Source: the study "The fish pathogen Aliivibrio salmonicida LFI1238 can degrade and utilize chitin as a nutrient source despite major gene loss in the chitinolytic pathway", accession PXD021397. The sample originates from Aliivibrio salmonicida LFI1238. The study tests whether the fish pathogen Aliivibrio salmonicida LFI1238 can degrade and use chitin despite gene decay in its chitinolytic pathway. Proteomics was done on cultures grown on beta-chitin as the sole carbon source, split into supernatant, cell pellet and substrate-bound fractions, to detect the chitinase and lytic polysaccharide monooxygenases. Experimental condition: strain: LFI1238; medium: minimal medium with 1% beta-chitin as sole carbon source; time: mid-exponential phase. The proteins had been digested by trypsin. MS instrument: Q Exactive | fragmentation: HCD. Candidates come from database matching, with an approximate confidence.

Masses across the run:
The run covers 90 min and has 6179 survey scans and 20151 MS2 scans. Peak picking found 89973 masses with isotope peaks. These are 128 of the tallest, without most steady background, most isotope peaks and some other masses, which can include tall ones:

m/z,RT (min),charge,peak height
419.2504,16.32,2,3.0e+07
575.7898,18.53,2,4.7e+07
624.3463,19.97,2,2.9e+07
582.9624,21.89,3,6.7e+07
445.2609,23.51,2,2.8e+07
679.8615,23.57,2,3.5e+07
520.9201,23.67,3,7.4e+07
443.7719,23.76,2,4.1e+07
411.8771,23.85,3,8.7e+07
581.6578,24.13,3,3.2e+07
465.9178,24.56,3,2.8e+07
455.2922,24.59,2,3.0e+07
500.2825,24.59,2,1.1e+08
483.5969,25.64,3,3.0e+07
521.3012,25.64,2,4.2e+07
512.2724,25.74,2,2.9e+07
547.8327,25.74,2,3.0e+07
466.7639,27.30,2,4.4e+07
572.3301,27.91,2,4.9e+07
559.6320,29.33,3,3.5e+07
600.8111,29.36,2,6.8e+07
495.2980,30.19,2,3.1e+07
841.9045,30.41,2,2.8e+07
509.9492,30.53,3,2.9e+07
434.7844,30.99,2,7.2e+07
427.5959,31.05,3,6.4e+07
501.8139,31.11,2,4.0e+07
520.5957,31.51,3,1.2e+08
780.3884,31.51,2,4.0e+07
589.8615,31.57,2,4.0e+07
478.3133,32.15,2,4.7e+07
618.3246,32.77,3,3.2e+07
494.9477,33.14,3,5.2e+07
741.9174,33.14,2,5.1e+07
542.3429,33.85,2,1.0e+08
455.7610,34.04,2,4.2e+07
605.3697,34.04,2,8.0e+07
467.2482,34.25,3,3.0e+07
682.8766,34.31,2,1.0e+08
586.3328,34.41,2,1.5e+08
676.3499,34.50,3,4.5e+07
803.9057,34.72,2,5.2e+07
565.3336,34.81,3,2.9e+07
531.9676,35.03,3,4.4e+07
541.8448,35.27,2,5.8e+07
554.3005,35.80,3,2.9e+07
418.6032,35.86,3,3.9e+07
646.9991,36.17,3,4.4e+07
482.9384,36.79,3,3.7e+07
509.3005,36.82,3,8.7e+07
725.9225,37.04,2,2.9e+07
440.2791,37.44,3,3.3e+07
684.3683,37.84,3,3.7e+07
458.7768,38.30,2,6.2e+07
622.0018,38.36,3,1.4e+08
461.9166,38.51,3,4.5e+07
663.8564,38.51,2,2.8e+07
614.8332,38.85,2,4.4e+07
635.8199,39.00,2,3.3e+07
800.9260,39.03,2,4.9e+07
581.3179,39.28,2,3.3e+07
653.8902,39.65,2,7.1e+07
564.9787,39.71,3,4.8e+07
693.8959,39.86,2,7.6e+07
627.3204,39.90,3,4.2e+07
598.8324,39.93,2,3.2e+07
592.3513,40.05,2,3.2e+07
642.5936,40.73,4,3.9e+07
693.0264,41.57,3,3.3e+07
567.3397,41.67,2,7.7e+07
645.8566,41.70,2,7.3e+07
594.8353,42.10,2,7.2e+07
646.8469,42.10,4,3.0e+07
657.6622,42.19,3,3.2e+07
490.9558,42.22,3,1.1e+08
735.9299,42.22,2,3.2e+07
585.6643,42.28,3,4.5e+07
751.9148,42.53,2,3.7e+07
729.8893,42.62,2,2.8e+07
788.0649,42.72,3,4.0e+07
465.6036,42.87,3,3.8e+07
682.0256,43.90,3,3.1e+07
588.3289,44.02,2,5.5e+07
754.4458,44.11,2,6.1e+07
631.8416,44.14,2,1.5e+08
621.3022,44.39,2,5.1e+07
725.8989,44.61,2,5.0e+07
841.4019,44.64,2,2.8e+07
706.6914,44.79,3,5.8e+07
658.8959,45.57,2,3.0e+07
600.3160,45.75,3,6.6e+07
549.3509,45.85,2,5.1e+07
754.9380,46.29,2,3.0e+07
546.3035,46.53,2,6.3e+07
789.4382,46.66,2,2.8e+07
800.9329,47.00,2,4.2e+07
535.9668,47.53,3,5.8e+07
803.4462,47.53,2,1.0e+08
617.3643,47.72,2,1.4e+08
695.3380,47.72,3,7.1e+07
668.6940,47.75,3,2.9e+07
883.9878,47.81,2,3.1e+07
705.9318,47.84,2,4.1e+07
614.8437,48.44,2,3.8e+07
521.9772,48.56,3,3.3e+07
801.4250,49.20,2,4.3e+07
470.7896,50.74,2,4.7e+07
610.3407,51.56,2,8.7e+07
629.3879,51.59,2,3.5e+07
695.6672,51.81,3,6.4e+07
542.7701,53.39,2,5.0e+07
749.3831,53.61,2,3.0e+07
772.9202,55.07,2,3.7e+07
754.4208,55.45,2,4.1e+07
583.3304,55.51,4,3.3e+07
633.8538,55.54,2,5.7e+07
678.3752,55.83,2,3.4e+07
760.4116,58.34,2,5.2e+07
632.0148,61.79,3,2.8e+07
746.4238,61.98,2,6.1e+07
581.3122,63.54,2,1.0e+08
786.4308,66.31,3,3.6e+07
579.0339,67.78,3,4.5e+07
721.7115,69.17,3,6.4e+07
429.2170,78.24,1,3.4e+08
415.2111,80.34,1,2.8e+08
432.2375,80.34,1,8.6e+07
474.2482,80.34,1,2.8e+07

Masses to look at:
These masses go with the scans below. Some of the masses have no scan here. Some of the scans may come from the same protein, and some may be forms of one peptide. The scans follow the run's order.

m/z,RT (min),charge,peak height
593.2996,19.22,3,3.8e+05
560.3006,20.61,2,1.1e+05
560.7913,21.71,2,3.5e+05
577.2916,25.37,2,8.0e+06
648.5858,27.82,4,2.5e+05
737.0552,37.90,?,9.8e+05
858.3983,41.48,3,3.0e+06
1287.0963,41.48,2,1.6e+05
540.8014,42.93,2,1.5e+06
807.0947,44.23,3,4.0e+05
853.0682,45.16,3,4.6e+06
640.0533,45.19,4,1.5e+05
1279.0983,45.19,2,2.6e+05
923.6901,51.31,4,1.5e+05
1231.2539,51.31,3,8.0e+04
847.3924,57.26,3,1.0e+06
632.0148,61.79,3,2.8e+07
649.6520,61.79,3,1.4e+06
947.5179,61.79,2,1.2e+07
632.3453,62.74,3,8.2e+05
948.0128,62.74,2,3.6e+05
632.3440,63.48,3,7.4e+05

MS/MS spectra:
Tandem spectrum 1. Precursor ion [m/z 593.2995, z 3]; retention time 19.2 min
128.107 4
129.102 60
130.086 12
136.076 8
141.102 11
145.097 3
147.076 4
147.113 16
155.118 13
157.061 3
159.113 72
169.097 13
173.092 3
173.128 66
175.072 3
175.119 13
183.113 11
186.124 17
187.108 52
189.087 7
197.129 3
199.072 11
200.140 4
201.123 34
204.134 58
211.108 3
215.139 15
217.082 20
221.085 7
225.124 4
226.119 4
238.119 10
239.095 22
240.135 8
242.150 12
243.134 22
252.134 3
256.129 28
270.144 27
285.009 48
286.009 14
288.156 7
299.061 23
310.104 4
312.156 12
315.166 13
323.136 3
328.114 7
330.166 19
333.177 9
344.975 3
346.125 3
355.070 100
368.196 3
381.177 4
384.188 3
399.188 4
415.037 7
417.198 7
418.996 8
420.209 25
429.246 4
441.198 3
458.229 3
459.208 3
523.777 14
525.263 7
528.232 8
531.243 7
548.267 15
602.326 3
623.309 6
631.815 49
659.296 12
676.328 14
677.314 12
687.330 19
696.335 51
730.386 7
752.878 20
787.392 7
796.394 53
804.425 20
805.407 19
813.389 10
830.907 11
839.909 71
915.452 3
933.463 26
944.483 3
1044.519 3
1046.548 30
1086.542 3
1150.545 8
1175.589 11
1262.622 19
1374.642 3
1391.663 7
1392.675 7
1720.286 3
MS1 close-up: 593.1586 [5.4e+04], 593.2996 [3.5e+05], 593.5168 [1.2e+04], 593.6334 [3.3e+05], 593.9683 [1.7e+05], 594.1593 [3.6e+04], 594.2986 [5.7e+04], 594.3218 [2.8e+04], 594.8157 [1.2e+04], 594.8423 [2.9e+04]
Likeliest peptide: VSSLESELQ[Deamidated]KQQSEGK [0.65]; else VSSLESELQKQ[Deamidated]QSEGK [0.35]
The fragments leave the site open.
Source protein: Cell wall lytic enzyme (VSAL_I1622, B6EMC4)
Annotation (first sequence):
y1	147.113
y2	204.134
y3	333.177
y4	420.209
y5	548.267
y6	676.328
y7	804.425
y8	933.463
y9	1046.548
y9²⁺	523.777
y10	1175.589
y11	1262.622
y11²⁺	631.815
y12	1391.663
y12²⁺	696.335
y13²⁺	752.878
y14²⁺	796.394
y15²⁺	839.909
b2	187.108
y1-H2O	129.102
y1-NH3	130.086
y2-H2O	186.124
y3-H2O	315.166
y5-NH3	531.243
y6-NH3	659.296
y7-NH3	787.392
y8-H2O	915.452
y8-H2O²⁺	458.229
y12-NH3	1374.642
y12-H2O²⁺	687.330
y15-H2O²⁺	830.907
b2-H2O	169.097
b3-H2O	256.129
a2	159.113
internal SS-CO	147.076
internal SS-H2O	157.061
internal SL-CO	173.128
internal SS	175.072
internal SL-H2O	183.113
internal ES-CO	189.087
internal ES-H2O	199.072
internal SL	201.123
internal LE-CO	215.139
internal ES	217.082
internal LE-H2O	225.124
internal LE	243.134
internal SSL-H2O	270.144
internal SSL	288.156
internal SLE-H2O	312.156
internal ESE-H2O	328.114
internal SLE	330.166
internal ESE	346.125
internal SSLE	417.198
internal LESE	459.208
y12+i	1392.675

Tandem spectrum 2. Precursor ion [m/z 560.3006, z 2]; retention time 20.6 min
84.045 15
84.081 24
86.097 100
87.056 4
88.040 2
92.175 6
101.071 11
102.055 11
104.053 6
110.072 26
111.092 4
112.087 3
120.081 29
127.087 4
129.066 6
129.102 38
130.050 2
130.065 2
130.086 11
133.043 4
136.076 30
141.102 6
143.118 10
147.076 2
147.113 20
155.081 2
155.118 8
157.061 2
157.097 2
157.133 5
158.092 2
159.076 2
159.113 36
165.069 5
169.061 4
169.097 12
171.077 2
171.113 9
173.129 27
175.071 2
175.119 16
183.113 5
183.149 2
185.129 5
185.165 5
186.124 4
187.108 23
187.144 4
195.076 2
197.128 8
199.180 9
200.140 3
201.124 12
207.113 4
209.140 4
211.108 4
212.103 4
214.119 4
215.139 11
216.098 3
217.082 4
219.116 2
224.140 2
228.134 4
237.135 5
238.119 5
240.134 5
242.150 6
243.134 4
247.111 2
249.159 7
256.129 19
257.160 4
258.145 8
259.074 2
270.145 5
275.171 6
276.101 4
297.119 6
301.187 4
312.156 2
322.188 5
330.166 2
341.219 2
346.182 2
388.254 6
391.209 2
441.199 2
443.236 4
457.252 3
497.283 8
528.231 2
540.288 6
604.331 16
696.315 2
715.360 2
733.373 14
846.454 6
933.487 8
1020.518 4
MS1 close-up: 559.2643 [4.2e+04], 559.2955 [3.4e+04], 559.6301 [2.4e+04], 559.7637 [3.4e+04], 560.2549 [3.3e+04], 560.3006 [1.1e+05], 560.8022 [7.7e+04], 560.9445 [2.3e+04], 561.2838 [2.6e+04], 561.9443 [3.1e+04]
Likeliest peptide: VSSLESELQK [0.99]
Source protein: Cell wall lytic enzyme (VSAL_I1622, B6EMC4)
Annotation:
y1	147.113
y2	275.171
y3	388.254
y5	604.331
y6	733.373
y7	846.454
y8	933.487
y9	1020.518
b2	187.108
y1-H2O	129.102
y1-NH3	130.086
y2-H2O	257.160
y2-NH3	258.145
y6-H2O	715.360
b2-H2O	169.097
b3-H2O	256.129
a2	159.113
internal SLE-H2O	312.156
internal SLE	330.166
imm(E-H2O)	84.045
imm(K-NH3)	84.081
imm(L/I)	86.097
imm(Q)	101.071
imm(E)	102.055

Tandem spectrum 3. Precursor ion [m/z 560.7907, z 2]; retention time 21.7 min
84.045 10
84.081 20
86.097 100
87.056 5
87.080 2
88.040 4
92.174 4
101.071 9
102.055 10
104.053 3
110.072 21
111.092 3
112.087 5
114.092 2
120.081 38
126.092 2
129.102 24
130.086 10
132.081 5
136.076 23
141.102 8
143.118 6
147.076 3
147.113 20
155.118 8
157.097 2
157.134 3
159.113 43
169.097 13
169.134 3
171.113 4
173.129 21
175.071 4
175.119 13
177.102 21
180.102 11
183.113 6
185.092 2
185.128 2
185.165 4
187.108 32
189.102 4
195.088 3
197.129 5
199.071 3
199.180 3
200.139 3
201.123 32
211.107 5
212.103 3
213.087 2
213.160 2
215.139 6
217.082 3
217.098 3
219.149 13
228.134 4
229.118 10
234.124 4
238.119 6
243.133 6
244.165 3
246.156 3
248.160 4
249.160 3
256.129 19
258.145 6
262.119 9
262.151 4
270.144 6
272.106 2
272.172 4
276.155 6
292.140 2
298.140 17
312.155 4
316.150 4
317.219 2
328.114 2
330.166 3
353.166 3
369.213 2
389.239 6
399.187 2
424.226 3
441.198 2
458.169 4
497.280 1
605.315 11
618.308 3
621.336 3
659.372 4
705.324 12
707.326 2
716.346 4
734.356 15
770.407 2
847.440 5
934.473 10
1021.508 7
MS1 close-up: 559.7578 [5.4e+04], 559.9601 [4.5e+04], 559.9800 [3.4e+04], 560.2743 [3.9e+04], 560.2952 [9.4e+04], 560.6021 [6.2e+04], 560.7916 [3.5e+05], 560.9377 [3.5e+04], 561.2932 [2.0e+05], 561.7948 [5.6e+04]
Compared with scan 2, this peptide measures about 0.98 Da heavier. Recurring here: scan 2's b2 and y1. Shifted by that mass: that scan's y2 to 276.155, y3 to 389.239, y5 to 605.315, y6 to 734.356, y7 to 847.440.
Likeliest peptide: VSSLESELQ[Deamidated]K [0.99]
Source protein: Cell wall lytic enzyme (VSAL_I1622, B6EMC4)
Annotation:
y1	147.113
y2	276.155
y3	389.239
y5	605.315
y6	734.356
y7	847.440
y7²⁺	424.226
y8	934.473
y9	1021.508
b2	187.108
y1-H2O	129.102
y1-NH3	130.086
y2-H2O	258.145
y6-H2O	716.346
b2-H2O	169.097
b3-H2O	256.129
b4-H2O	369.213
a2	159.113
internal SLE-H2O	312.155
internal SLE	330.166
imm(E-H2O)	84.045
imm(K-NH3)	84.081
imm(L/I)	86.097
imm(E)	102.055

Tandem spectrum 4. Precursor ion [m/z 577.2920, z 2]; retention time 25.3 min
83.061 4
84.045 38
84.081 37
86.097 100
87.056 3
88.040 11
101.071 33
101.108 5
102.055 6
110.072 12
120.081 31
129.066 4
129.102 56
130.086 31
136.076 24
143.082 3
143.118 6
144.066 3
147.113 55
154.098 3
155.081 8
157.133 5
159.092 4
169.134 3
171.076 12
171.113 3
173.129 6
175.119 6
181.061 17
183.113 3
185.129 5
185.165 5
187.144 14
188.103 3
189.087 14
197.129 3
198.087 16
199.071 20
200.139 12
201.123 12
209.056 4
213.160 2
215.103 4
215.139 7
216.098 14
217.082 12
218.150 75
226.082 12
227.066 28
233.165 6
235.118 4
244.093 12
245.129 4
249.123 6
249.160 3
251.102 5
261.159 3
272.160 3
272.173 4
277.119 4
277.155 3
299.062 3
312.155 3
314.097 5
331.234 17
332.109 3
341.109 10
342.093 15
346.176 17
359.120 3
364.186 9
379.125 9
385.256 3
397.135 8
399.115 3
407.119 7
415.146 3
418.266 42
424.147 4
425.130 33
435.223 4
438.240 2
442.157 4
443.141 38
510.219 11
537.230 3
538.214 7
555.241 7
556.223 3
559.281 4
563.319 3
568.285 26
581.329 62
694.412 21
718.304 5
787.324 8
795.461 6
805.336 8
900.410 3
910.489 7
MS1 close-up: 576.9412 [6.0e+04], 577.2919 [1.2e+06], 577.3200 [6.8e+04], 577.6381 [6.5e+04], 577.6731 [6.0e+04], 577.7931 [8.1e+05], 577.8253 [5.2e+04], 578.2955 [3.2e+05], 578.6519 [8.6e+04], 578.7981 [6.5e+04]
Likeliest peptide: QDDTLYSIAK [0.99]
Source protein: Cell wall lytic enzyme (VSAL_I1622, B6EMC4)
Annotation:
y1	147.113
y2	218.150
y3	331.234
y4	418.266
y5	581.329
y6	694.412
y7	795.461
y8	910.489
b2	244.093
b3	359.120
y1-H2O	129.102
y1-NH3	130.086
y2-H2O	200.139
y2-NH3	201.123
y5-H2O	563.319
b2-H2O	226.082
b2-NH3	227.066
b3-H2O	341.109
b3-NH3	342.093
b4-H2O	442.157
b4-NH3	443.141
b5-H2O	555.241
b5-NH3	556.223
b6-H2O	718.304
b7-H2O	805.336
a1	101.071
a2	216.098
parent-H2O²⁺	568.285
internal IA-CO	157.133
internal IA	185.129
internal TL-CO	187.144
internal DT-CO	189.087
internal TL-H2O	197.129
internal DT-H2O	199.071
internal TL	215.139
internal DT	217.082
internal LY-CO	249.160
internal YS	251.102
internal SIA	272.160
internal LY	277.155
internal DDT-H2O	314.097
internal DDT	332.109
internal LYS-H2O	346.176
internal LYS	364.186
internal YSIA	435.223
imm(Q-NH3)	84.045
imm(K-NH3)	84.081
imm(L/I)	86.097
imm(D)	88.040
imm(K)	101.108
imm(Y)	136.076

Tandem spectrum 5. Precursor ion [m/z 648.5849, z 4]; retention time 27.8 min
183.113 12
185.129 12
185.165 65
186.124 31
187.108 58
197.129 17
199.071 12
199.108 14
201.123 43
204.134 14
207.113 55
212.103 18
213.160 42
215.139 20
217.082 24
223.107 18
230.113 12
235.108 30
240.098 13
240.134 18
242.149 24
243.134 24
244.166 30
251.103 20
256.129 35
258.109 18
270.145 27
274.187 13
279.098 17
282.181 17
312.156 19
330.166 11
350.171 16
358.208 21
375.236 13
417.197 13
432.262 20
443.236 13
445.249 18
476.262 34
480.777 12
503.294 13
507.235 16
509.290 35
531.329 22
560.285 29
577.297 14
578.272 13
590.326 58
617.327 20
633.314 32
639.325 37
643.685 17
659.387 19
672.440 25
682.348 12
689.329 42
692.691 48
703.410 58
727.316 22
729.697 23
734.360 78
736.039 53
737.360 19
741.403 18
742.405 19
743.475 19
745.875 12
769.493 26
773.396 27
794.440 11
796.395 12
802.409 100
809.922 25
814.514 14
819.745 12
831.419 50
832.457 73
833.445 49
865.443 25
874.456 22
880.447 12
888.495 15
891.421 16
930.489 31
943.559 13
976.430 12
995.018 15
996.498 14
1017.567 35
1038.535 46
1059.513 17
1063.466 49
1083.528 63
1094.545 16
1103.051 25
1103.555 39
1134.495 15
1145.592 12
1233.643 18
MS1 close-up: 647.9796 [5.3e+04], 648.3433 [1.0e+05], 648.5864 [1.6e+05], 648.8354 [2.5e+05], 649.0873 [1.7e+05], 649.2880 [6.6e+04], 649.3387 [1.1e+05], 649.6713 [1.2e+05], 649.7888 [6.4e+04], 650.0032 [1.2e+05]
Likeliest peptide: VSSLESELQKQ[Deamidated]QSEGKEISQTVR [0.50]; else VSSLESELQKQQ[Deamidated]SEGKEISQTVR [0.50]
The fragments leave the site open.
Source protein: Cell wall lytic enzyme (VSAL_I1622, B6EMC4)
Annotation (first sequence):
y2	274.187
y3	375.236
y4	503.294
y5	590.326
y6	703.410
y7	832.457
y8²⁺	480.777
y9	1017.567
y9²⁺	509.290
y11	1233.643
y11²⁺	617.327
y13²⁺	745.875
y14²⁺	809.922
y16²⁺	930.489
y17²⁺	995.018
y18²⁺	1038.535
y18³⁺	692.691
y19²⁺	1103.051
y21³⁺	802.409
y22³⁺	831.419
b2	187.108
b16²⁺	880.447
y3-NH3	358.208
y13-NH3²⁺	737.360
y15-NH3²⁺	865.443
y19-NH3²⁺	1094.545
b3-H2O	256.129
internal SLE-H2O	312.156
internal SLE	330.166
internal SSLE	417.197
y19²⁺+i	1103.555

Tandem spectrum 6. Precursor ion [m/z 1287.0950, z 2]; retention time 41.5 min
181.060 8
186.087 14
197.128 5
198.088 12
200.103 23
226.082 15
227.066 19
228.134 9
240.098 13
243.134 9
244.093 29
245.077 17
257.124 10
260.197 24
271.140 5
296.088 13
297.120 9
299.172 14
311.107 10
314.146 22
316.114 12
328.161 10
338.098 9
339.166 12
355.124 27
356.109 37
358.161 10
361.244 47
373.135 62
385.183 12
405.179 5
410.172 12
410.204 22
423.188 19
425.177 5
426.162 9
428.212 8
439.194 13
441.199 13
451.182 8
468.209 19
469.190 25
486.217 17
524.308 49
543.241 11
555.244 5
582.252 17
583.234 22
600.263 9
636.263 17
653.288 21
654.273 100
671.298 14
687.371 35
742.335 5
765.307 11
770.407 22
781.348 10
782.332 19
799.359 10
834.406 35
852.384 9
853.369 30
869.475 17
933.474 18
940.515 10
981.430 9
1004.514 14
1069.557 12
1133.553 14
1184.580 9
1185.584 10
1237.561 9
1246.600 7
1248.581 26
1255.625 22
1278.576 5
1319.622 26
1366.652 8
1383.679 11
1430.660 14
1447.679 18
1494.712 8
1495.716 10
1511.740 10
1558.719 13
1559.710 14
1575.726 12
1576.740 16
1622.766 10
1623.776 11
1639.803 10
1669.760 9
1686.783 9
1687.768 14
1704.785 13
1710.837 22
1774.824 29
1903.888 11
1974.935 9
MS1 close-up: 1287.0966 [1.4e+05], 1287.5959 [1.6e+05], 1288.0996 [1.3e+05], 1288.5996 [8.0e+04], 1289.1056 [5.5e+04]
Likeliest peptide: QDELNAQAQQQADEAVM[Oxidation]YYTLK [0.99]
Source protein: Cell wall lytic enzyme (VSAL_I1622, B6EMC4)
Annotation:
y2	260.197
y3	361.244
y4	524.308
y5	687.371
y6	834.406
y7	933.474
y8	1004.514
y9	1133.553
y10	1248.581
y11	1319.622
y12	1447.679
y13	1575.726
y15	1774.824
b2	244.093
b3	373.135
b4	486.217
b5	600.263
b6	671.298
b7	799.359
y6-CH4SO	770.407
y7-CH4SO	869.475
y8-CH4SO	940.515
y9-CH4SO	1069.557
y10-CH4SO	1184.580
y11-CH4SO	1255.625
y12-CH4SO	1383.679
y12-NH3	1430.660
y13-CH4SO	1511.740
y13-NH3	1558.719
y14-CH4SO	1639.803
y14-NH3	1686.783
y15-CH4SO	1710.837
b2-H2O	226.082
b2-NH3	227.066
b3-H2O	355.124
b3-NH3	356.109
b4-H2O	468.209
b4-NH3	469.190
b5-H2O	582.252
b5-NH3	583.234
b6-H2O	653.288
b6-NH3	654.273
b7-H2O	781.348
b7-NH3	782.332
b8-NH3	853.369
b9-NH3	981.430
parent-NH3²⁺	1278.576
internal NA	186.087
internal AQ	200.103
internal LN	228.134
internal EL	243.134
internal DE	245.077
internal QQ	257.124
internal AQA	271.140
internal LNA	299.172
internal M[Oxidation]Y	311.107
internal NAQ	314.146
internal ADE	316.114
internal QAQ	328.161
internal DEL	358.161
internal QQQ	385.183
internal VM[Oxidation]Y	410.172
internal ELNA	428.212
y10-CH4SO+i	1185.584
y13-NH3+i	1559.710
y13+i	1576.740

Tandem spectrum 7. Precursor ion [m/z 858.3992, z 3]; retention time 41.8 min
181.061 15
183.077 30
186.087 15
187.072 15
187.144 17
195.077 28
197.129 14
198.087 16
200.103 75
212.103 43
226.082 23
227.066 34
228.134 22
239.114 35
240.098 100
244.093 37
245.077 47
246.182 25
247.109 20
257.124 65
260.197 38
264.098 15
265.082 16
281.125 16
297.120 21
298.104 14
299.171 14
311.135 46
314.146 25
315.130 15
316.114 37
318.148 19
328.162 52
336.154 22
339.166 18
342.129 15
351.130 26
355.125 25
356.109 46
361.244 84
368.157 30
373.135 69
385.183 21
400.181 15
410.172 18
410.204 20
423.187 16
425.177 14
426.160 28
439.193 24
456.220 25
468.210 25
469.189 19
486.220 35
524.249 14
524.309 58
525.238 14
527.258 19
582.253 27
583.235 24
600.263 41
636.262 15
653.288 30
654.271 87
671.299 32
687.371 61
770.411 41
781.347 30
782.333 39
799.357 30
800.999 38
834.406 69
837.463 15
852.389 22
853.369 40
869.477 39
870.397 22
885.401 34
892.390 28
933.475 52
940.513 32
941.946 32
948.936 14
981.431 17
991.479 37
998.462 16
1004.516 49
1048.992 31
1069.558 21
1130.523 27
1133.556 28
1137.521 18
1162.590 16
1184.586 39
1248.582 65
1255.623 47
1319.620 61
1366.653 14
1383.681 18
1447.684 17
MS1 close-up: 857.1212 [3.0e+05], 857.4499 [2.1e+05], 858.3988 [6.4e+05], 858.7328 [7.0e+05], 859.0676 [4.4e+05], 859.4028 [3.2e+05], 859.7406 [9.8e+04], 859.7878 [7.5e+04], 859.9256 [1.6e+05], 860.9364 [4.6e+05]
The same neutral mass as scan 6, in a different charge state and at about the same time. Shared peaks include scan 6's y5, y6, y7, y8, y9, y10, y11 and y12.
Likeliest peptide: QDELNAQAQQQADEAVM[Oxidation]YYTLK [0.99]
Source protein: Cell wall lytic enzyme (VSAL_I1622, B6EMC4)
Annotation:
y2	260.197
y3	361.244
y4	524.309
y5	687.371
y6	834.406
y7	933.475
y8	1004.516
y9	1133.556
y10	1248.582
y11	1319.620
y12	1447.684
b2	244.093
b3	373.135
b4	486.220
b5	600.263
b6	671.299
b7	799.357
b8	870.397
b9	998.462
y6-CH4SO	770.411
y7-CH4SO	869.477
y8-CH4SO	940.513
y9-CH4SO	1069.558
y10-CH4SO	1184.586
y11-CH4SO	1255.623
y12-CH4SO	1383.681
b2-H2O	226.082
b2-NH3	227.066
b3-H2O	355.125
b3-NH3	356.109
b4-H2O	468.210
b4-NH3	469.189
b5-H2O	582.253
b5-NH3	583.235
b6-H2O	653.288
b6-NH3	654.271
b7-H2O	781.347
b7-NH3	782.333
b8-NH3	853.369
b9-NH3	981.431
internal NA	186.087
internal AD	187.072
internal AQ	200.103
internal LN	228.134
internal DE	245.077
internal VM[Oxidation]	247.109
internal QQ	257.124
internal ADE-H2O	298.104
internal LNA	299.171
internal NAQ	314.146
internal QAD	315.130
internal ADE	316.114
internal AVM[Oxidation]	318.148
internal QAQ	328.162
internal QQQ	385.183
internal VM[Oxidation]Y	410.172
internal QAQQ	456.220

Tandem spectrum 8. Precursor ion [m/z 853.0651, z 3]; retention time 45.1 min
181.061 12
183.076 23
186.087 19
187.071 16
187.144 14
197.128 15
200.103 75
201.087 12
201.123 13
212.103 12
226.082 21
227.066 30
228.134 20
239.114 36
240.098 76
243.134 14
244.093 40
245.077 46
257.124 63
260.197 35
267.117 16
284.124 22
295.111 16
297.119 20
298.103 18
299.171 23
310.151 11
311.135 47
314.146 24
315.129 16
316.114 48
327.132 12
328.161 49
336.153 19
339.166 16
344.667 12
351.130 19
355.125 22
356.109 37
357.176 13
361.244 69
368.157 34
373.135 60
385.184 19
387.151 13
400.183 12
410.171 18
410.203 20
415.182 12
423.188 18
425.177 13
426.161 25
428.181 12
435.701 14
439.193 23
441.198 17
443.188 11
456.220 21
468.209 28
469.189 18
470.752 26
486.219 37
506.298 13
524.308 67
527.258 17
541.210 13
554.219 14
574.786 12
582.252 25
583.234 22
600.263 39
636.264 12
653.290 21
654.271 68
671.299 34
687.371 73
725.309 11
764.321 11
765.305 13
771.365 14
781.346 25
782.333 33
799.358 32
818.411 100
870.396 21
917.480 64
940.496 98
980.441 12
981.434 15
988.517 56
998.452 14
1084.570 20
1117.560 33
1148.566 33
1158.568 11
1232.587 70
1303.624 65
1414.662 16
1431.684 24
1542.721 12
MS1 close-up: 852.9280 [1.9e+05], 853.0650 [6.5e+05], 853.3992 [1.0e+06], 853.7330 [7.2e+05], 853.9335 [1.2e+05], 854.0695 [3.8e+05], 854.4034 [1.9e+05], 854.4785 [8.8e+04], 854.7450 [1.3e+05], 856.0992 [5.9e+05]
Relative to scan 6, this peptide measures about 16.00 Da lighter. Recurring here: that scan's b4, b5, b6, b7, y2, y3, y4 and y5. Shifted by that mass: scan 6's y6 to 818.411, y7 to 917.480, y8 to 988.517, y9 to 1117.560, y10 to 1232.587.
Likeliest peptide: QDELNAQAQQQADEAVMYYTLK [0.99]
Source protein: Cell wall lytic enzyme (VSAL_I1622, B6EMC4)
Annotation:
y2	260.197
y3	361.244
y4	524.308
y5	687.371
y6	818.411
y7	917.480
y8	988.517
y9	1117.560
y10	1232.587
y11	1303.624
y12	1431.684
b2	244.093
b3	373.135
b4	486.219
b5	600.263
b6	671.299
b7	799.358
b8	870.396
b9	998.452
y4-H2O	506.298
y12-NH3	1414.662
y13-NH3	1542.721
y13-H2O²⁺	771.365
b2-H2O	226.082
b2-NH3	227.066
b3-H2O	355.125
b3-NH3	356.109
b4-H2O	468.209
b4-NH3	469.189
b5-H2O	582.252
b5-NH3	583.234
b6-H2O	653.290
b6-NH3	654.271
b7-H2O	781.346
b7-NH3	782.333
b9-H2O	980.441
b9-NH3	981.434
internal EA-H2O	183.076
internal NA	186.087
internal AD	187.071
internal AQ	200.103
internal EA	201.087
internal LN	228.134
internal EL	243.134
internal DE	245.077
internal QQ	257.124
internal MY-CO	267.117
internal MY	295.111
internal ADE-H2O	298.103
internal LNA	299.171
internal NAQ	314.146
internal QAD	315.129
internal ADE	316.114
internal YY	327.132
internal QAQ	328.161
internal ELN-H2O	339.166
internal ELN	357.176
internal QQQ	385.184
internal ADEA	387.151
internal YYT-H2O	410.171
internal DEAV	415.182
internal YYT	428.181
internal QQAD	443.188
internal QAQQ	456.220

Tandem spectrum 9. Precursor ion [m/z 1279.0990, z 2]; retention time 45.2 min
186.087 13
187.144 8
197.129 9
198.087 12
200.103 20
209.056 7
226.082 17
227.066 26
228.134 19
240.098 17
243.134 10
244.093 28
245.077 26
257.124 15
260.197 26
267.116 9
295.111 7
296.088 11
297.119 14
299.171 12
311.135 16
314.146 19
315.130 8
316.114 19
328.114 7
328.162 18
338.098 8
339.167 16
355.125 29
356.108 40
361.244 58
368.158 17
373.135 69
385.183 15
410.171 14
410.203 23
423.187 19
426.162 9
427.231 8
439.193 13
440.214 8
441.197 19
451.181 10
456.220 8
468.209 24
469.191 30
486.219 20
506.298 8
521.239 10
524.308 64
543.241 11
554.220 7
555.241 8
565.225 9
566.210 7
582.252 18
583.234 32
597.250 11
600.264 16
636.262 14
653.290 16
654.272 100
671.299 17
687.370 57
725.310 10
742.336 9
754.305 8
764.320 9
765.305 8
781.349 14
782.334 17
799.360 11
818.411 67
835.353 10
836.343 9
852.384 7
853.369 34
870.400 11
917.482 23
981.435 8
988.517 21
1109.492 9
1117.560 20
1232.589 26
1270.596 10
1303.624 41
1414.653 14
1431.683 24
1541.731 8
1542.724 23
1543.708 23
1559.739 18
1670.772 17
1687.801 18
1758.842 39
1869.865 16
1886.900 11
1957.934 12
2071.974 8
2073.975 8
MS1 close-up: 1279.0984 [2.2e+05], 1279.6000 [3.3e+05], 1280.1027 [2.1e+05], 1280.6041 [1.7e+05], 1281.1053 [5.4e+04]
Same neutral mass as scan 8, in a different charge state and at about the same time. The peaks in common include that scan's y5, y6, y7, y8, y9, y10, y11 and y12.
Likeliest peptide: QDELNAQAQQQADEAVMYYTLK [0.99]
Source protein: Cell wall lytic enzyme (VSAL_I1622, B6EMC4)
Annotation:
y2	260.197
y3	361.244
y4	524.308
y5	687.370
y6	818.411
y7	917.482
y8	988.517
y9	1117.560
y10	1232.589
y11	1303.624
y12	1431.683
y13	1559.739
y14	1687.801
y15	1758.842
y16	1886.900
y17	1957.934
y18	2071.974
b2	244.093
b3	373.135
b4	486.219
b5	600.264
b6	671.299
b7	799.360
b8	870.400
y4-H2O	506.298
y12-NH3	1414.653
y13-H2O	1541.731
y13-NH3	1542.724
y14-NH3	1670.772
y16-NH3	1869.865
b2-H2O	226.082
b2-NH3	227.066
b3-H2O	355.125
b3-NH3	356.108
b4-H2O	468.209
b4-NH3	469.191
b5-H2O	582.252
b5-NH3	583.234
b6-H2O	653.290
b6-NH3	654.272
b7-H2O	781.349
b7-NH3	782.334
b8-H2O	852.384
b8-NH3	853.369
b9-NH3	981.435
b10-NH3	1109.492
parent-NH3²⁺	1270.596
internal NA	186.087
internal AQ	200.103
internal LN	228.134
internal EL	243.134
internal DE	245.077
internal QQ	257.124
internal MY-CO	267.116
internal MY	295.111
internal LNA	299.171
internal NAQ	314.146
internal QAD	315.130
internal ADE	316.114
internal QAQ	328.162
internal QQQ	385.183
internal LNAQ	427.231
internal QAQQ	456.220

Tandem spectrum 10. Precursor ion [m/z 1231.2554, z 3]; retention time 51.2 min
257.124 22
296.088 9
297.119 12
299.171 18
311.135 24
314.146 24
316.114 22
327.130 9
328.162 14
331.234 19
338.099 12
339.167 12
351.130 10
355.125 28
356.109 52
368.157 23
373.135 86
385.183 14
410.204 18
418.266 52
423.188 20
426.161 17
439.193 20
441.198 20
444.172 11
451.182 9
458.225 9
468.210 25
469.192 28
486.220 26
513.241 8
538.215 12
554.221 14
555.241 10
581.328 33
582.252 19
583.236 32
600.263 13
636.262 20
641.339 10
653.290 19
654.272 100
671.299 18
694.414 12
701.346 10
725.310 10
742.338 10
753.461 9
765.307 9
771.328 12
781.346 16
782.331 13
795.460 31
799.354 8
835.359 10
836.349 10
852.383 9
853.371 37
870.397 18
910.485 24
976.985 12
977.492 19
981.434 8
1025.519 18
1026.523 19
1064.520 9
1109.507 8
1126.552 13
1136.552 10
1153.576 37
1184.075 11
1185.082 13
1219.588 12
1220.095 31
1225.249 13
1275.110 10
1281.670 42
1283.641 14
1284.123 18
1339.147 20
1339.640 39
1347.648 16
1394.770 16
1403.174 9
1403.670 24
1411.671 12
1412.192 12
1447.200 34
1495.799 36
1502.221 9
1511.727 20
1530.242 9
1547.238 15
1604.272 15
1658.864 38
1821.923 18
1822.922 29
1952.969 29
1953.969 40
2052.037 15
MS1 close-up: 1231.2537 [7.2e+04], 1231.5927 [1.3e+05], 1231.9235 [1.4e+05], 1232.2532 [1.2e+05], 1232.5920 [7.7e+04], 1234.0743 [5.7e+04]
Relative to scan 9, the neutral mass is about 1134.56 Da heavier. The peaks in common include that scan's b3, b4, b5, b6, b7 and b8. Shifted by that mass: that scan's y3 to 1495.799 (y13 here), y4 to 1658.864 (y14 here), y5 to 1821.923 (y15 here), y6 to 1952.969 (y16 here), y7 to 2052.037 (y17 here).
Likeliest peptide: QDELNAQAQQQADEAVMYYTLKQDDTLYSIAK [0.99]
Source protein: Cell wall lytic enzyme (VSAL_I1622, B6EMC4)
Annotation:
y3	331.234
y4	418.266
y5	581.328
y6	694.414
y7	795.460
y8	910.485
y9	1025.519
y10	1153.576
y11	1281.670
y11²⁺	641.339
y13	1495.799
y14	1658.864
y15	1821.923
y16	1952.969
y16²⁺	976.985
y17	2052.037
y17²⁺	1026.523
y19²⁺	1126.552
y20²⁺	1184.075
y21²⁺	1219.588
y23²⁺	1347.648
y24²⁺	1411.671
y25²⁺	1447.200
b3	373.135
b4	486.220
b5	600.263
b6	671.299
b7	799.354
b8	870.397
y10-NH3	1136.552
y22-NH3²⁺	1275.110
y23-NH3²⁺	1339.147
y24-NH3²⁺	1403.174
y26-H2O²⁺	1502.221
b3-H2O	355.125
b3-NH3	356.109
b4-H2O	468.210
b4-NH3	469.192
b5-H2O	582.252
b5-NH3	583.236
b6-H2O	653.290
b6-NH3	654.272
b7-H2O	781.346
b7-NH3	782.331
b8-H2O	852.383
b8-NH3	853.371
b9-NH3	981.434
a4	458.225
parent-H2O³⁺	1225.249
internal QQ	257.124
internal LNA	299.171
internal NAQ	314.146
internal ADE	316.114
internal QAQ	328.162
internal QQQ	385.183
internal QADE	444.172
y16²⁺+i	977.492
y21²⁺+i	1220.095
y23-NH3²⁺+i	1339.640
y24-NH3²⁺+i	1403.670
y15+i	1822.922
y16+i	1953.969

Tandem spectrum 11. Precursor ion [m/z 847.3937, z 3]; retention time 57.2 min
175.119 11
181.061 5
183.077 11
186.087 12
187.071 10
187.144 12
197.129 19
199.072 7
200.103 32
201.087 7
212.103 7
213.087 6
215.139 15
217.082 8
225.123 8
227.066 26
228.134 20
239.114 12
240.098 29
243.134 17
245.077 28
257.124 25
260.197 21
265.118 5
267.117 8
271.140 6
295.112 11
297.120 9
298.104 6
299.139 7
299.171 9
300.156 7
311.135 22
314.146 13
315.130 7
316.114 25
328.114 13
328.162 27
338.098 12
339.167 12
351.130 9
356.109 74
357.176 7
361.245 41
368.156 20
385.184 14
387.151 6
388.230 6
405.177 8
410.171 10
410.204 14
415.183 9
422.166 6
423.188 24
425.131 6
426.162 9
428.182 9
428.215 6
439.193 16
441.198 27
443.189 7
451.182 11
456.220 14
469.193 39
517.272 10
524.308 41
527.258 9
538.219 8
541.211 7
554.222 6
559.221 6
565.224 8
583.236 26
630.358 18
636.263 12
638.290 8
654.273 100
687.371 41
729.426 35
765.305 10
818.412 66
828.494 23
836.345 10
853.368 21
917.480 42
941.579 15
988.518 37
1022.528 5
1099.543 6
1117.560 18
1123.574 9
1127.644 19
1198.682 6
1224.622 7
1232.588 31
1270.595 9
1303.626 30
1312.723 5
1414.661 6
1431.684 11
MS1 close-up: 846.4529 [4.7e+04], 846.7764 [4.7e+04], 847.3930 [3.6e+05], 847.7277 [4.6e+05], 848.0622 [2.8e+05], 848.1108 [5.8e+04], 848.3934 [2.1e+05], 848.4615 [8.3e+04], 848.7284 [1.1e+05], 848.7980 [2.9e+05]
Relative to scan 8, this peptide measures about 17.01 Da lighter. The peaks in common include scan 8's y5, y6, y7, y8, y9, y10, y11 and y12. Moved by the same mass: that scan's b4 to 469.193, b5 to 583.236, b6 to 654.273, b8 to 853.368.
Likeliest peptide: [Gln->pyro-Glu]-QDELNAQAQQQADEAVMYYTLK [0.99]
Source protein: Cell wall lytic enzyme (VSAL_I1622, B6EMC4)
Annotation:
y2	260.197
y3	361.245
y4	524.308
y5	687.371
y6	818.412
y7	917.480
y8	988.518
y9	1117.560
y10	1232.588
y11	1303.626
y12	1431.684
b2	227.066
b3	356.109
b4	469.193
b5	583.236
b6	654.273
b8	853.368
y9-H2O	1099.543
y12-NH3	1414.661
b3-H2O	338.098
b4-H2O	451.182
b5-H2O	565.224
b6-H2O	636.263
b7-NH3	765.305
b8-NH3	836.345
a2	199.072
a3	328.114
a4	441.198
internal EA-H2O	183.077
internal NA	186.087
internal AD	187.071
internal TL-CO	187.144
internal TL-H2O	197.129
internal AQ	200.103
internal EA	201.087
internal TL	215.139
internal DE-CO	217.082
internal EL-H2O	225.123
internal LN	228.134
internal EL	243.134
internal DE	245.077
internal QQ	257.124
internal YT	265.118
internal MY-CO	267.117
internal AQA	271.140
internal MY	295.112
internal ADE-H2O	298.104
internal LNA	299.171
internal EAV	300.156
internal NAQ	314.146
internal QAD	315.130
internal ADE	316.114
internal QAQ	328.162
internal ELN-H2O	339.167
internal ELN	357.176
internal QQQ	385.184
internal ADEA	387.151
internal YYT-H2O	410.171
internal DEAV	415.183
internal YYT	428.182
internal ELNA	428.215
internal QQAD	443.189
internal QAQQ	456.220
internal MYYT	559.221

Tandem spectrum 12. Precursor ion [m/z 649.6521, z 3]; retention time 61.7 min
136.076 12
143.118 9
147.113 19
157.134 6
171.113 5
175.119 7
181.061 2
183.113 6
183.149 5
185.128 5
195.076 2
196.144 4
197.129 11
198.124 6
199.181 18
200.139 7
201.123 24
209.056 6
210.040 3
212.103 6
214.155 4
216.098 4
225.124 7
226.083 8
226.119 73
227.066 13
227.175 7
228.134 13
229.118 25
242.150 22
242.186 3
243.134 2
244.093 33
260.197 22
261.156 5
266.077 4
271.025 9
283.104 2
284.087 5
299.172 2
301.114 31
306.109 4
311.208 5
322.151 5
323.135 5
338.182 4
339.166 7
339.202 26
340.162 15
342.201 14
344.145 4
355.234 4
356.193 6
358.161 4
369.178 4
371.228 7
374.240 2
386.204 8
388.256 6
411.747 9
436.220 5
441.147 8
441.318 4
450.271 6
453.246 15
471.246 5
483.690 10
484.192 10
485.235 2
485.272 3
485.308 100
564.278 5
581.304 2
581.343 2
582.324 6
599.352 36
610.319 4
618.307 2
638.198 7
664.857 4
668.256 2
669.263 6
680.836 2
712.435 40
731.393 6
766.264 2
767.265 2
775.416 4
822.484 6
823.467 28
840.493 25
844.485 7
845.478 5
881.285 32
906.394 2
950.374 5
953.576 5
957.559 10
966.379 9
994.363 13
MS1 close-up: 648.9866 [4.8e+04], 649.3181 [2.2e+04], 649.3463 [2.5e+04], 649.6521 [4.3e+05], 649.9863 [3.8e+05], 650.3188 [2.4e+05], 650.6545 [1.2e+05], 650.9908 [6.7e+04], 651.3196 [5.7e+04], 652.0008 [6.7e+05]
Likeliest peptide: DQGIALDDLLQLNPQIK + an iron(III) ion in place of three protons (+52.911 Da) (site open) [0.90]
Source protein: Cell wall lytic enzyme (VSAL_I1622, B6EMC4)
Annotation:
y1	147.113
y2	260.197
y3	388.256
y4	485.308
y5	599.352
y6	712.435
y7	840.493
y8	953.576
b2	244.093
b3	301.114
b5	485.235
b7	766.264
b8	881.285
b9	994.363
y2-H2O	242.186
y3-NH3	371.228
y5-NH3	582.324
y7-NH3	823.467
b2-H2O	226.083
b2-NH3	227.066
b3-H2O	283.104
b3-NH3	284.087
a2	216.098
a9	966.379
internal GI-CO	143.118
internal IA-CO	157.134
internal GI	171.113
internal IA	185.128
internal PQ-CO	198.124
internal LL-CO	199.181
internal LN-CO	200.139
internal DL-CO	201.123
internal NP	212.103
internal LQ-CO	214.155
internal PQ	226.119
internal LL	227.175
internal LN	228.134
internal DL	229.118
internal LQ	242.150
internal QGI	299.172
internal PQI	339.202
internal NPQ	340.162
internal DLL	342.201
internal LLQ	355.234
internal QLN	356.193
internal QLNP	453.246

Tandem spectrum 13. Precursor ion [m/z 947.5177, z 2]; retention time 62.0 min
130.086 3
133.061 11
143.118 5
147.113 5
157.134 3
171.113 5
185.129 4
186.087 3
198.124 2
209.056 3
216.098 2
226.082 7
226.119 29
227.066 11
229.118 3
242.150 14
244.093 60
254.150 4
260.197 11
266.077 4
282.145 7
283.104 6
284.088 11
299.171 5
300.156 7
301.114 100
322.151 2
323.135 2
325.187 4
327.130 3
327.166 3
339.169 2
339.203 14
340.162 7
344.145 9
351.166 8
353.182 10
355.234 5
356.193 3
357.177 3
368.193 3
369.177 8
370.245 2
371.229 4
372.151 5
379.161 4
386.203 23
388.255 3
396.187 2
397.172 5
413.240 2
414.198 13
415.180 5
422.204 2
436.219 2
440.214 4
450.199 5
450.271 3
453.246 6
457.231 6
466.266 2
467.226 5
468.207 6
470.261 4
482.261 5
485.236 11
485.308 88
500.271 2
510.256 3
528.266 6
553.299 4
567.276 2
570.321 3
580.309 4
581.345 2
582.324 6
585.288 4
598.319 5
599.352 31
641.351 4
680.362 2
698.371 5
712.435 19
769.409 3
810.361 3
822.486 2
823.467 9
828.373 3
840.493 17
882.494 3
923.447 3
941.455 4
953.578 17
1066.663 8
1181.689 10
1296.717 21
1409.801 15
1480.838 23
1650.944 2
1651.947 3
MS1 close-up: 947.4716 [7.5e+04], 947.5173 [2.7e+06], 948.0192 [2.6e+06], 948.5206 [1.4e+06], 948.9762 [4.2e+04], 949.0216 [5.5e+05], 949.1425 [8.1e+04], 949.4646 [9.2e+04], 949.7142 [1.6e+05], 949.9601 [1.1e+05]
Compared with scan 12, this peptide measures about 52.91 Da lighter. Shared peaks include that scan's y1, y2, y3, y4, y5, y6, y7 and y8. Shifted by that mass: scan 12's b8 to 828.373, b9 to 941.455.
Likeliest peptide: DQGIALDDLLQLNPQIK [0.99]
Source protein: Cell wall lytic enzyme (VSAL_I1622, B6EMC4)
Annotation:
y1	147.113
y2	260.197
y3	388.255
y4	485.308
y5	599.352
y6	712.435
y7	840.493
y8	953.578
y9	1066.663
y10	1181.689
y11	1296.717
y12	1409.801
y13	1480.838
y15	1650.944
b2	244.093
b3	301.114
b4	414.198
b5	485.236
b6	598.319
b8	828.373
b9	941.455
y1-NH3	130.086
y3-H2O	370.245
y3-NH3	371.229
y5-NH3	582.324
y7-NH3	823.467
b2-H2O	226.082
b2-NH3	227.066
b3-H2O	283.104
b3-NH3	284.088
b4-H2O	396.187
b4-NH3	397.172
b5-H2O	467.226
b5-NH3	468.207
b6-H2O	580.309
b8-H2O	810.361
b9-H2O	923.447
a2	216.098
a4	386.203
a6	570.321
internal GI-CO	143.118
internal IA-CO	157.134
internal GI	171.113
internal IA	185.129
internal QG	186.087
internal PQ-CO	198.124
internal PQ	226.119
internal LD	229.118
internal LQ	242.150
internal QGI	299.171
internal ALD	300.156
internal LNP	325.187
internal PQI	339.203
internal NPQ	340.162
internal LDD	344.145
internal LLQ	355.234
internal QLN	356.193
internal IALD	413.240
internal ALDD	415.180
internal QLNP	453.246
internal LDDL	457.231
internal DLLQ	470.261
y15+i	1651.947

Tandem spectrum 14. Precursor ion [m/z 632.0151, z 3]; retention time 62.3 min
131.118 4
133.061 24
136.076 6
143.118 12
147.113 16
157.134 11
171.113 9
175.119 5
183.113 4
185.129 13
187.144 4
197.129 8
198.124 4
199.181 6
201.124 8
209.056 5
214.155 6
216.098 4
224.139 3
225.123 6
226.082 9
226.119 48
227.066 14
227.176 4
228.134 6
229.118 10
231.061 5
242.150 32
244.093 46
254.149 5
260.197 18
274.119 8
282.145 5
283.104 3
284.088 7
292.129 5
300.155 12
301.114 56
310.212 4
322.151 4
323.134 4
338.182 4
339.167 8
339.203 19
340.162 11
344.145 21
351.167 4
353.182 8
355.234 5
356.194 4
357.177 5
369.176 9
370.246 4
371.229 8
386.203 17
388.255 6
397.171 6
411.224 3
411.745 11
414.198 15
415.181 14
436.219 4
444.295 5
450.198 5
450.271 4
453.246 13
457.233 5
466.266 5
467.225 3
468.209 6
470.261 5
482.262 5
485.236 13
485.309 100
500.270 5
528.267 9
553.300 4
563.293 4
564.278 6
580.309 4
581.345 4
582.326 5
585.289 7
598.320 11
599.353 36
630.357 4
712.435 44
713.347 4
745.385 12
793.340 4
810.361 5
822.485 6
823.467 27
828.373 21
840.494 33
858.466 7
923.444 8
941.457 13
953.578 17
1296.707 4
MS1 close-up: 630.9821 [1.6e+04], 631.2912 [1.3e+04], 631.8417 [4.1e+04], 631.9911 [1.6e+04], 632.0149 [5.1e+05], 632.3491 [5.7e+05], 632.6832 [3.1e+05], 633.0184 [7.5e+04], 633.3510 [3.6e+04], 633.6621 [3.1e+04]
Same neutral mass as scan 13, at another charge and at about the same time. Recurring here: that scan's y2, y3, y4, y5, y6, y7, y8 and y11.
Likeliest peptide: DQGIALDDLLQLNPQIK [0.99]
Source protein: Cell wall lytic enzyme (VSAL_I1622, B6EMC4)
Annotation:
y1	147.113
y2	260.197
y3	388.255
y4	485.309
y5	599.353
y6	712.435
y7	840.494
y8	953.578
y11	1296.707
b2	244.093
b3	301.114
b4	414.198
b5	485.236
b6	598.320
b7	713.347
b8	828.373
b9	941.457
y3-H2O	370.246
y3-NH3	371.229
y5-NH3	582.326
y7-NH3	823.467
b2-H2O	226.082
b2-NH3	227.066
b3-H2O	283.104
b3-NH3	284.088
b4-NH3	397.171
b5-H2O	467.225
b5-NH3	468.209
b6-H2O	580.309
b8-H2O	810.361
b9-H2O	923.444
a2	216.098
a4	386.203
internal GI-CO	143.118
internal IA-CO	157.134
internal GI	171.113
internal IA	185.129
internal PQ-CO	198.124
internal LL-CO	199.181
internal LD-CO	201.124
internal LQ-CO	214.155
internal PQ	226.119
internal LL	227.176
internal LN	228.134
internal LD	229.118
internal DD	231.061
internal LQ	242.150
internal ALD	300.155
internal PQI	339.203
internal NPQ	340.162
internal LDD	344.145
internal LLQ	355.234
internal QLN	356.194
internal ALDD	415.181
internal QLNP	453.246
internal LDDL	457.233
internal DLLQ	470.261

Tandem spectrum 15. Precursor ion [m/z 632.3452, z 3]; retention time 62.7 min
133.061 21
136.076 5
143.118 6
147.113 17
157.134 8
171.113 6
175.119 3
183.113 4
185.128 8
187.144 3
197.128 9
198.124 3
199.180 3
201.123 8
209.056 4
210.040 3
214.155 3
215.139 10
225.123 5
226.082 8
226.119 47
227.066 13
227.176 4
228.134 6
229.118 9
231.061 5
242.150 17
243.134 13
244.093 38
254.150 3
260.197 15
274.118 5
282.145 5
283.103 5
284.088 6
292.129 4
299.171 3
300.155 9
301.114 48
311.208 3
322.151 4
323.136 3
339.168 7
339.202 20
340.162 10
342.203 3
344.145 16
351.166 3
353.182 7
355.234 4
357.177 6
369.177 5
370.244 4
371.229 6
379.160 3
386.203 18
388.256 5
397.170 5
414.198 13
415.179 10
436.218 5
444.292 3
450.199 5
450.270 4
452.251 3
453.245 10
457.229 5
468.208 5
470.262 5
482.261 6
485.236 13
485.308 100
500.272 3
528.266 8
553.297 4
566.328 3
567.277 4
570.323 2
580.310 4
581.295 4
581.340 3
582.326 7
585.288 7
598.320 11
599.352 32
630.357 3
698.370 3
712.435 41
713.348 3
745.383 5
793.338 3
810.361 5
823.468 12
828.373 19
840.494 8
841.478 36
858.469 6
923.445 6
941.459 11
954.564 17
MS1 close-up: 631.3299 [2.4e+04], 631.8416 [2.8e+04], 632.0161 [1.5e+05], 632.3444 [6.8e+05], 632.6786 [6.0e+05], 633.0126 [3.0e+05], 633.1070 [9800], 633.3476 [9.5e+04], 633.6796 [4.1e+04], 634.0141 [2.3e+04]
Against scan 14, the neutral mass is about 0.99 Da heavier. Shared peaks include that scan's b8, b9, y1, y2, y3, y4, y5 and y6. Shifted by that mass: that scan's y7 to 841.478, y8 to 954.564.
Likeliest peptide: DQGIALDDLLQ[Deamidated]LNPQIK [0.98]
Source protein: Cell wall lytic enzyme (VSAL_I1622, B6EMC4)
Annotation:
y1	147.113
y2	260.197
y3	388.256
y4	485.308
y5	599.352
y6	712.435
y7	841.478
y8	954.564
b2	244.093
b3	301.114
b4	414.198
b5	485.236
b6	598.320
b7	713.348
b8	828.373
b9	941.459
y3-H2O	370.244
y3-NH3	371.229
y5-NH3	582.326
b2-H2O	226.082
b2-NH3	227.066
b3-H2O	283.103
b3-NH3	284.088
b4-NH3	397.170
b5-NH3	468.208
b6-H2O	580.310
b6-NH3	581.295
b8-H2O	810.361
b9-H2O	923.445
a4	386.203
a6	570.323
internal GI-CO	143.118
internal IA-CO	157.134
internal GI	171.113
internal IA	185.128
internal PQ-CO	198.124
internal LL-CO	199.180
internal LD-CO	201.123
internal QI-CO	214.155
internal LQ[Deamidated]-CO	215.139
internal PQ	226.119
internal LL	227.176
internal LN	228.134
internal LD	229.118
internal DD	231.061
internal QI	242.150
internal LQ[Deamidated]	243.134
internal QGI	299.171
internal ALD	300.155
internal PQI	339.202
internal NPQ	340.162
internal DLL	342.203
internal LDD	344.145
internal GIAL	355.234
internal Q[Deamidated]LN	357.177
internal ALDD	415.179
internal LNPQ	453.245
internal LDDL	457.229
internal LQ[Deamidated]LN	470.262

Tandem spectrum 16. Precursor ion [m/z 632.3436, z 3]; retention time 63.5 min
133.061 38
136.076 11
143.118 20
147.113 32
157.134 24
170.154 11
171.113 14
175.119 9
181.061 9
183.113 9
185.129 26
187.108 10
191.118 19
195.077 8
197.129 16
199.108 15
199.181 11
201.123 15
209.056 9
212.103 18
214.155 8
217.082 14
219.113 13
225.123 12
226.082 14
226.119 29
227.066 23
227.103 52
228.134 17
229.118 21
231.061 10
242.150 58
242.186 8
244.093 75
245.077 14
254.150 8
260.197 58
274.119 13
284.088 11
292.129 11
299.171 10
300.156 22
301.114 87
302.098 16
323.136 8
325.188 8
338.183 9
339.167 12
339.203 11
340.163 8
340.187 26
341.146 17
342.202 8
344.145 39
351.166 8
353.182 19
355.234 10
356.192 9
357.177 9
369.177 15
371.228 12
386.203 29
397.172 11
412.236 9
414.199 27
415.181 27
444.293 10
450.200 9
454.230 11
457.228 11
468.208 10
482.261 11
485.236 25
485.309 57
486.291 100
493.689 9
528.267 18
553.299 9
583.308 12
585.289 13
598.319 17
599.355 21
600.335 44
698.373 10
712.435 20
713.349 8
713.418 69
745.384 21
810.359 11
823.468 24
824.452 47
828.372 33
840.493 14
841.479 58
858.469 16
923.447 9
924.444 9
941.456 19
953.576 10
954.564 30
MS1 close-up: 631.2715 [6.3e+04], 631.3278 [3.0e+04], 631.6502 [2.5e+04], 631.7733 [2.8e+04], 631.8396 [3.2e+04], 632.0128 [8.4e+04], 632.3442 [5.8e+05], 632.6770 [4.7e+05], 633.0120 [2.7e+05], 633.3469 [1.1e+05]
The same precursor as scan 15. A modification may sit on another residue here, which would move the fragments between the two sites. Shared peaks include that scan's b6, b7, b8, b9, y1, y2, y7 and y8.
Likeliest peptide: DQGIALDDLLQLNPQ[Deamidated]IK [0.60]; else DQGIALDDLLQLN[Deamidated]PQIK [0.40]
The fragments leave the site open.
Source protein: Cell wall lytic enzyme (VSAL_I1622, B6EMC4)
Annotation (first sequence):
y1	147.113
y2	260.197
y4	486.291
y5	600.335
y6	713.418
y7	841.479
y8	954.564
b2	244.093
b3	301.114
b4	414.199
b5	485.236
b6	598.319
b7	713.349
b8	828.372
b9	941.456
y2-H2O	242.186
y3-H2O	371.228
y5-NH3	583.308
y7-NH3	824.452
b2-H2O	226.082
b2-NH3	227.066
b3-NH3	284.088
b4-NH3	397.172
b5-NH3	468.208
b8-H2O	810.359
b9-H2O	923.447
a4	386.203
internal GI-CO	143.118
internal IA-CO	157.134
internal GI	171.113
internal IA	185.129
internal PQ[Deamidated]-CO	199.108
internal LD-CO	201.123
internal NP	212.103
internal LQ-CO	214.155
internal PQ[Deamidated]	227.103
internal LN	228.134
internal LD	229.118
internal DD	231.061
internal LQ	242.150
internal QGI	299.171
internal ALD	300.156
internal LNP	325.188
internal PQ[Deamidated]I	340.187
internal NPQ[Deamidated]	341.146
internal DLL	342.202
internal LDD	344.145
internal LLQ	355.234
internal QLN	356.192
internal ALDD	415.181
internal LNPQ[Deamidated]	454.230
internal LDDL	457.228
b9-H2O+i	924.444

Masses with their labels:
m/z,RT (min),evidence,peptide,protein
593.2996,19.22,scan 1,VSSLESELQ[Deamidated]KQQSEGK (site uncertain),Cell wall lytic enzyme (B6EMC4)
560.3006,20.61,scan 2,VSSLESELQK,Cell wall lytic enzyme (B6EMC4)
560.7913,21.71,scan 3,VSSLESELQ[Deamidated]K,Cell wall lytic enzyme (B6EMC4)
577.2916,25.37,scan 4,QDDTLYSIAK,Cell wall lytic enzyme (B6EMC4)
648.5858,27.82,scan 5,VSSLESELQKQ[Deamidated]QSEGKEISQTVR (site uncertain),Cell wall lytic enzyme (B6EMC4)
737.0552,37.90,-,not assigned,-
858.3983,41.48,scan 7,QDELNAQAQQQADEAVM[Oxidation]YYTLK,Cell wall lytic enzyme (B6EMC4)
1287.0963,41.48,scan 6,QDELNAQAQQQADEAVM[Oxidation]YYTLK,Cell wall lytic enzyme (B6EMC4)
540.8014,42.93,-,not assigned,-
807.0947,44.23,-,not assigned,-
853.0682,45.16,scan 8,QDELNAQAQQQADEAVMYYTLK,Cell wall lytic enzyme (B6EMC4)
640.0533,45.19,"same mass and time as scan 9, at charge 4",QDELNAQAQQQADEAVMYYTLK,Cell wall lytic enzyme (B6EMC4)
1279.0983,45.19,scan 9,QDELNAQAQQQADEAVMYYTLK,Cell wall lytic enzyme (B6EMC4)
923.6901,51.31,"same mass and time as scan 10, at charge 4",QDELNAQAQQQADEAVMYYTLKQDDTLYSIAK,Cell wall lytic enzyme (B6EMC4)
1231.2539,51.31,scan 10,QDELNAQAQQQADEAVMYYTLKQDDTLYSIAK,Cell wall lytic enzyme (B6EMC4)
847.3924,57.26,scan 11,[Gln->pyro-Glu]-QDELNAQAQQQADEAVMYYTLK,Cell wall lytic enzyme (B6EMC4)
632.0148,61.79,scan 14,DQGIALDDLLQLNPQIK,Cell wall lytic enzyme (B6EMC4)
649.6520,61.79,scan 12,"DQGIALDDLLQLNPQIK, carrying an iron(III) ion in place of three protons (+52.911 Da) at an undetermined site",Cell wall lytic enzyme (B6EMC4)
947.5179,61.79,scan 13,DQGIALDDLLQLNPQIK,Cell wall lytic enzyme (B6EMC4)
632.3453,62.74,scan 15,DQGIALDDLLQ[Deamidated]LNPQIK,Cell wall lytic enzyme (B6EMC4)
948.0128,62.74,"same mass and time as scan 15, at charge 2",DQGIALDDLLQ[Deamidated]LNPQIK,Cell wall lytic enzyme (B6EMC4)
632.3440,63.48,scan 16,DQGIALDDLLQLNPQ[Deamidated]IK (site uncertain),Cell wall lytic enzyme (B6EMC4)

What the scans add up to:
- Scans 1, 2, 3, 4, 5, 6, 7, 8, 9, 10, 11, 12, 13, 14, 15 and 16: 7 peptides of Cell wall lytic enzyme (VSAL_I1622, B6EMC4). These scans cover residues 46-68 and 74-122 of its 136 residues.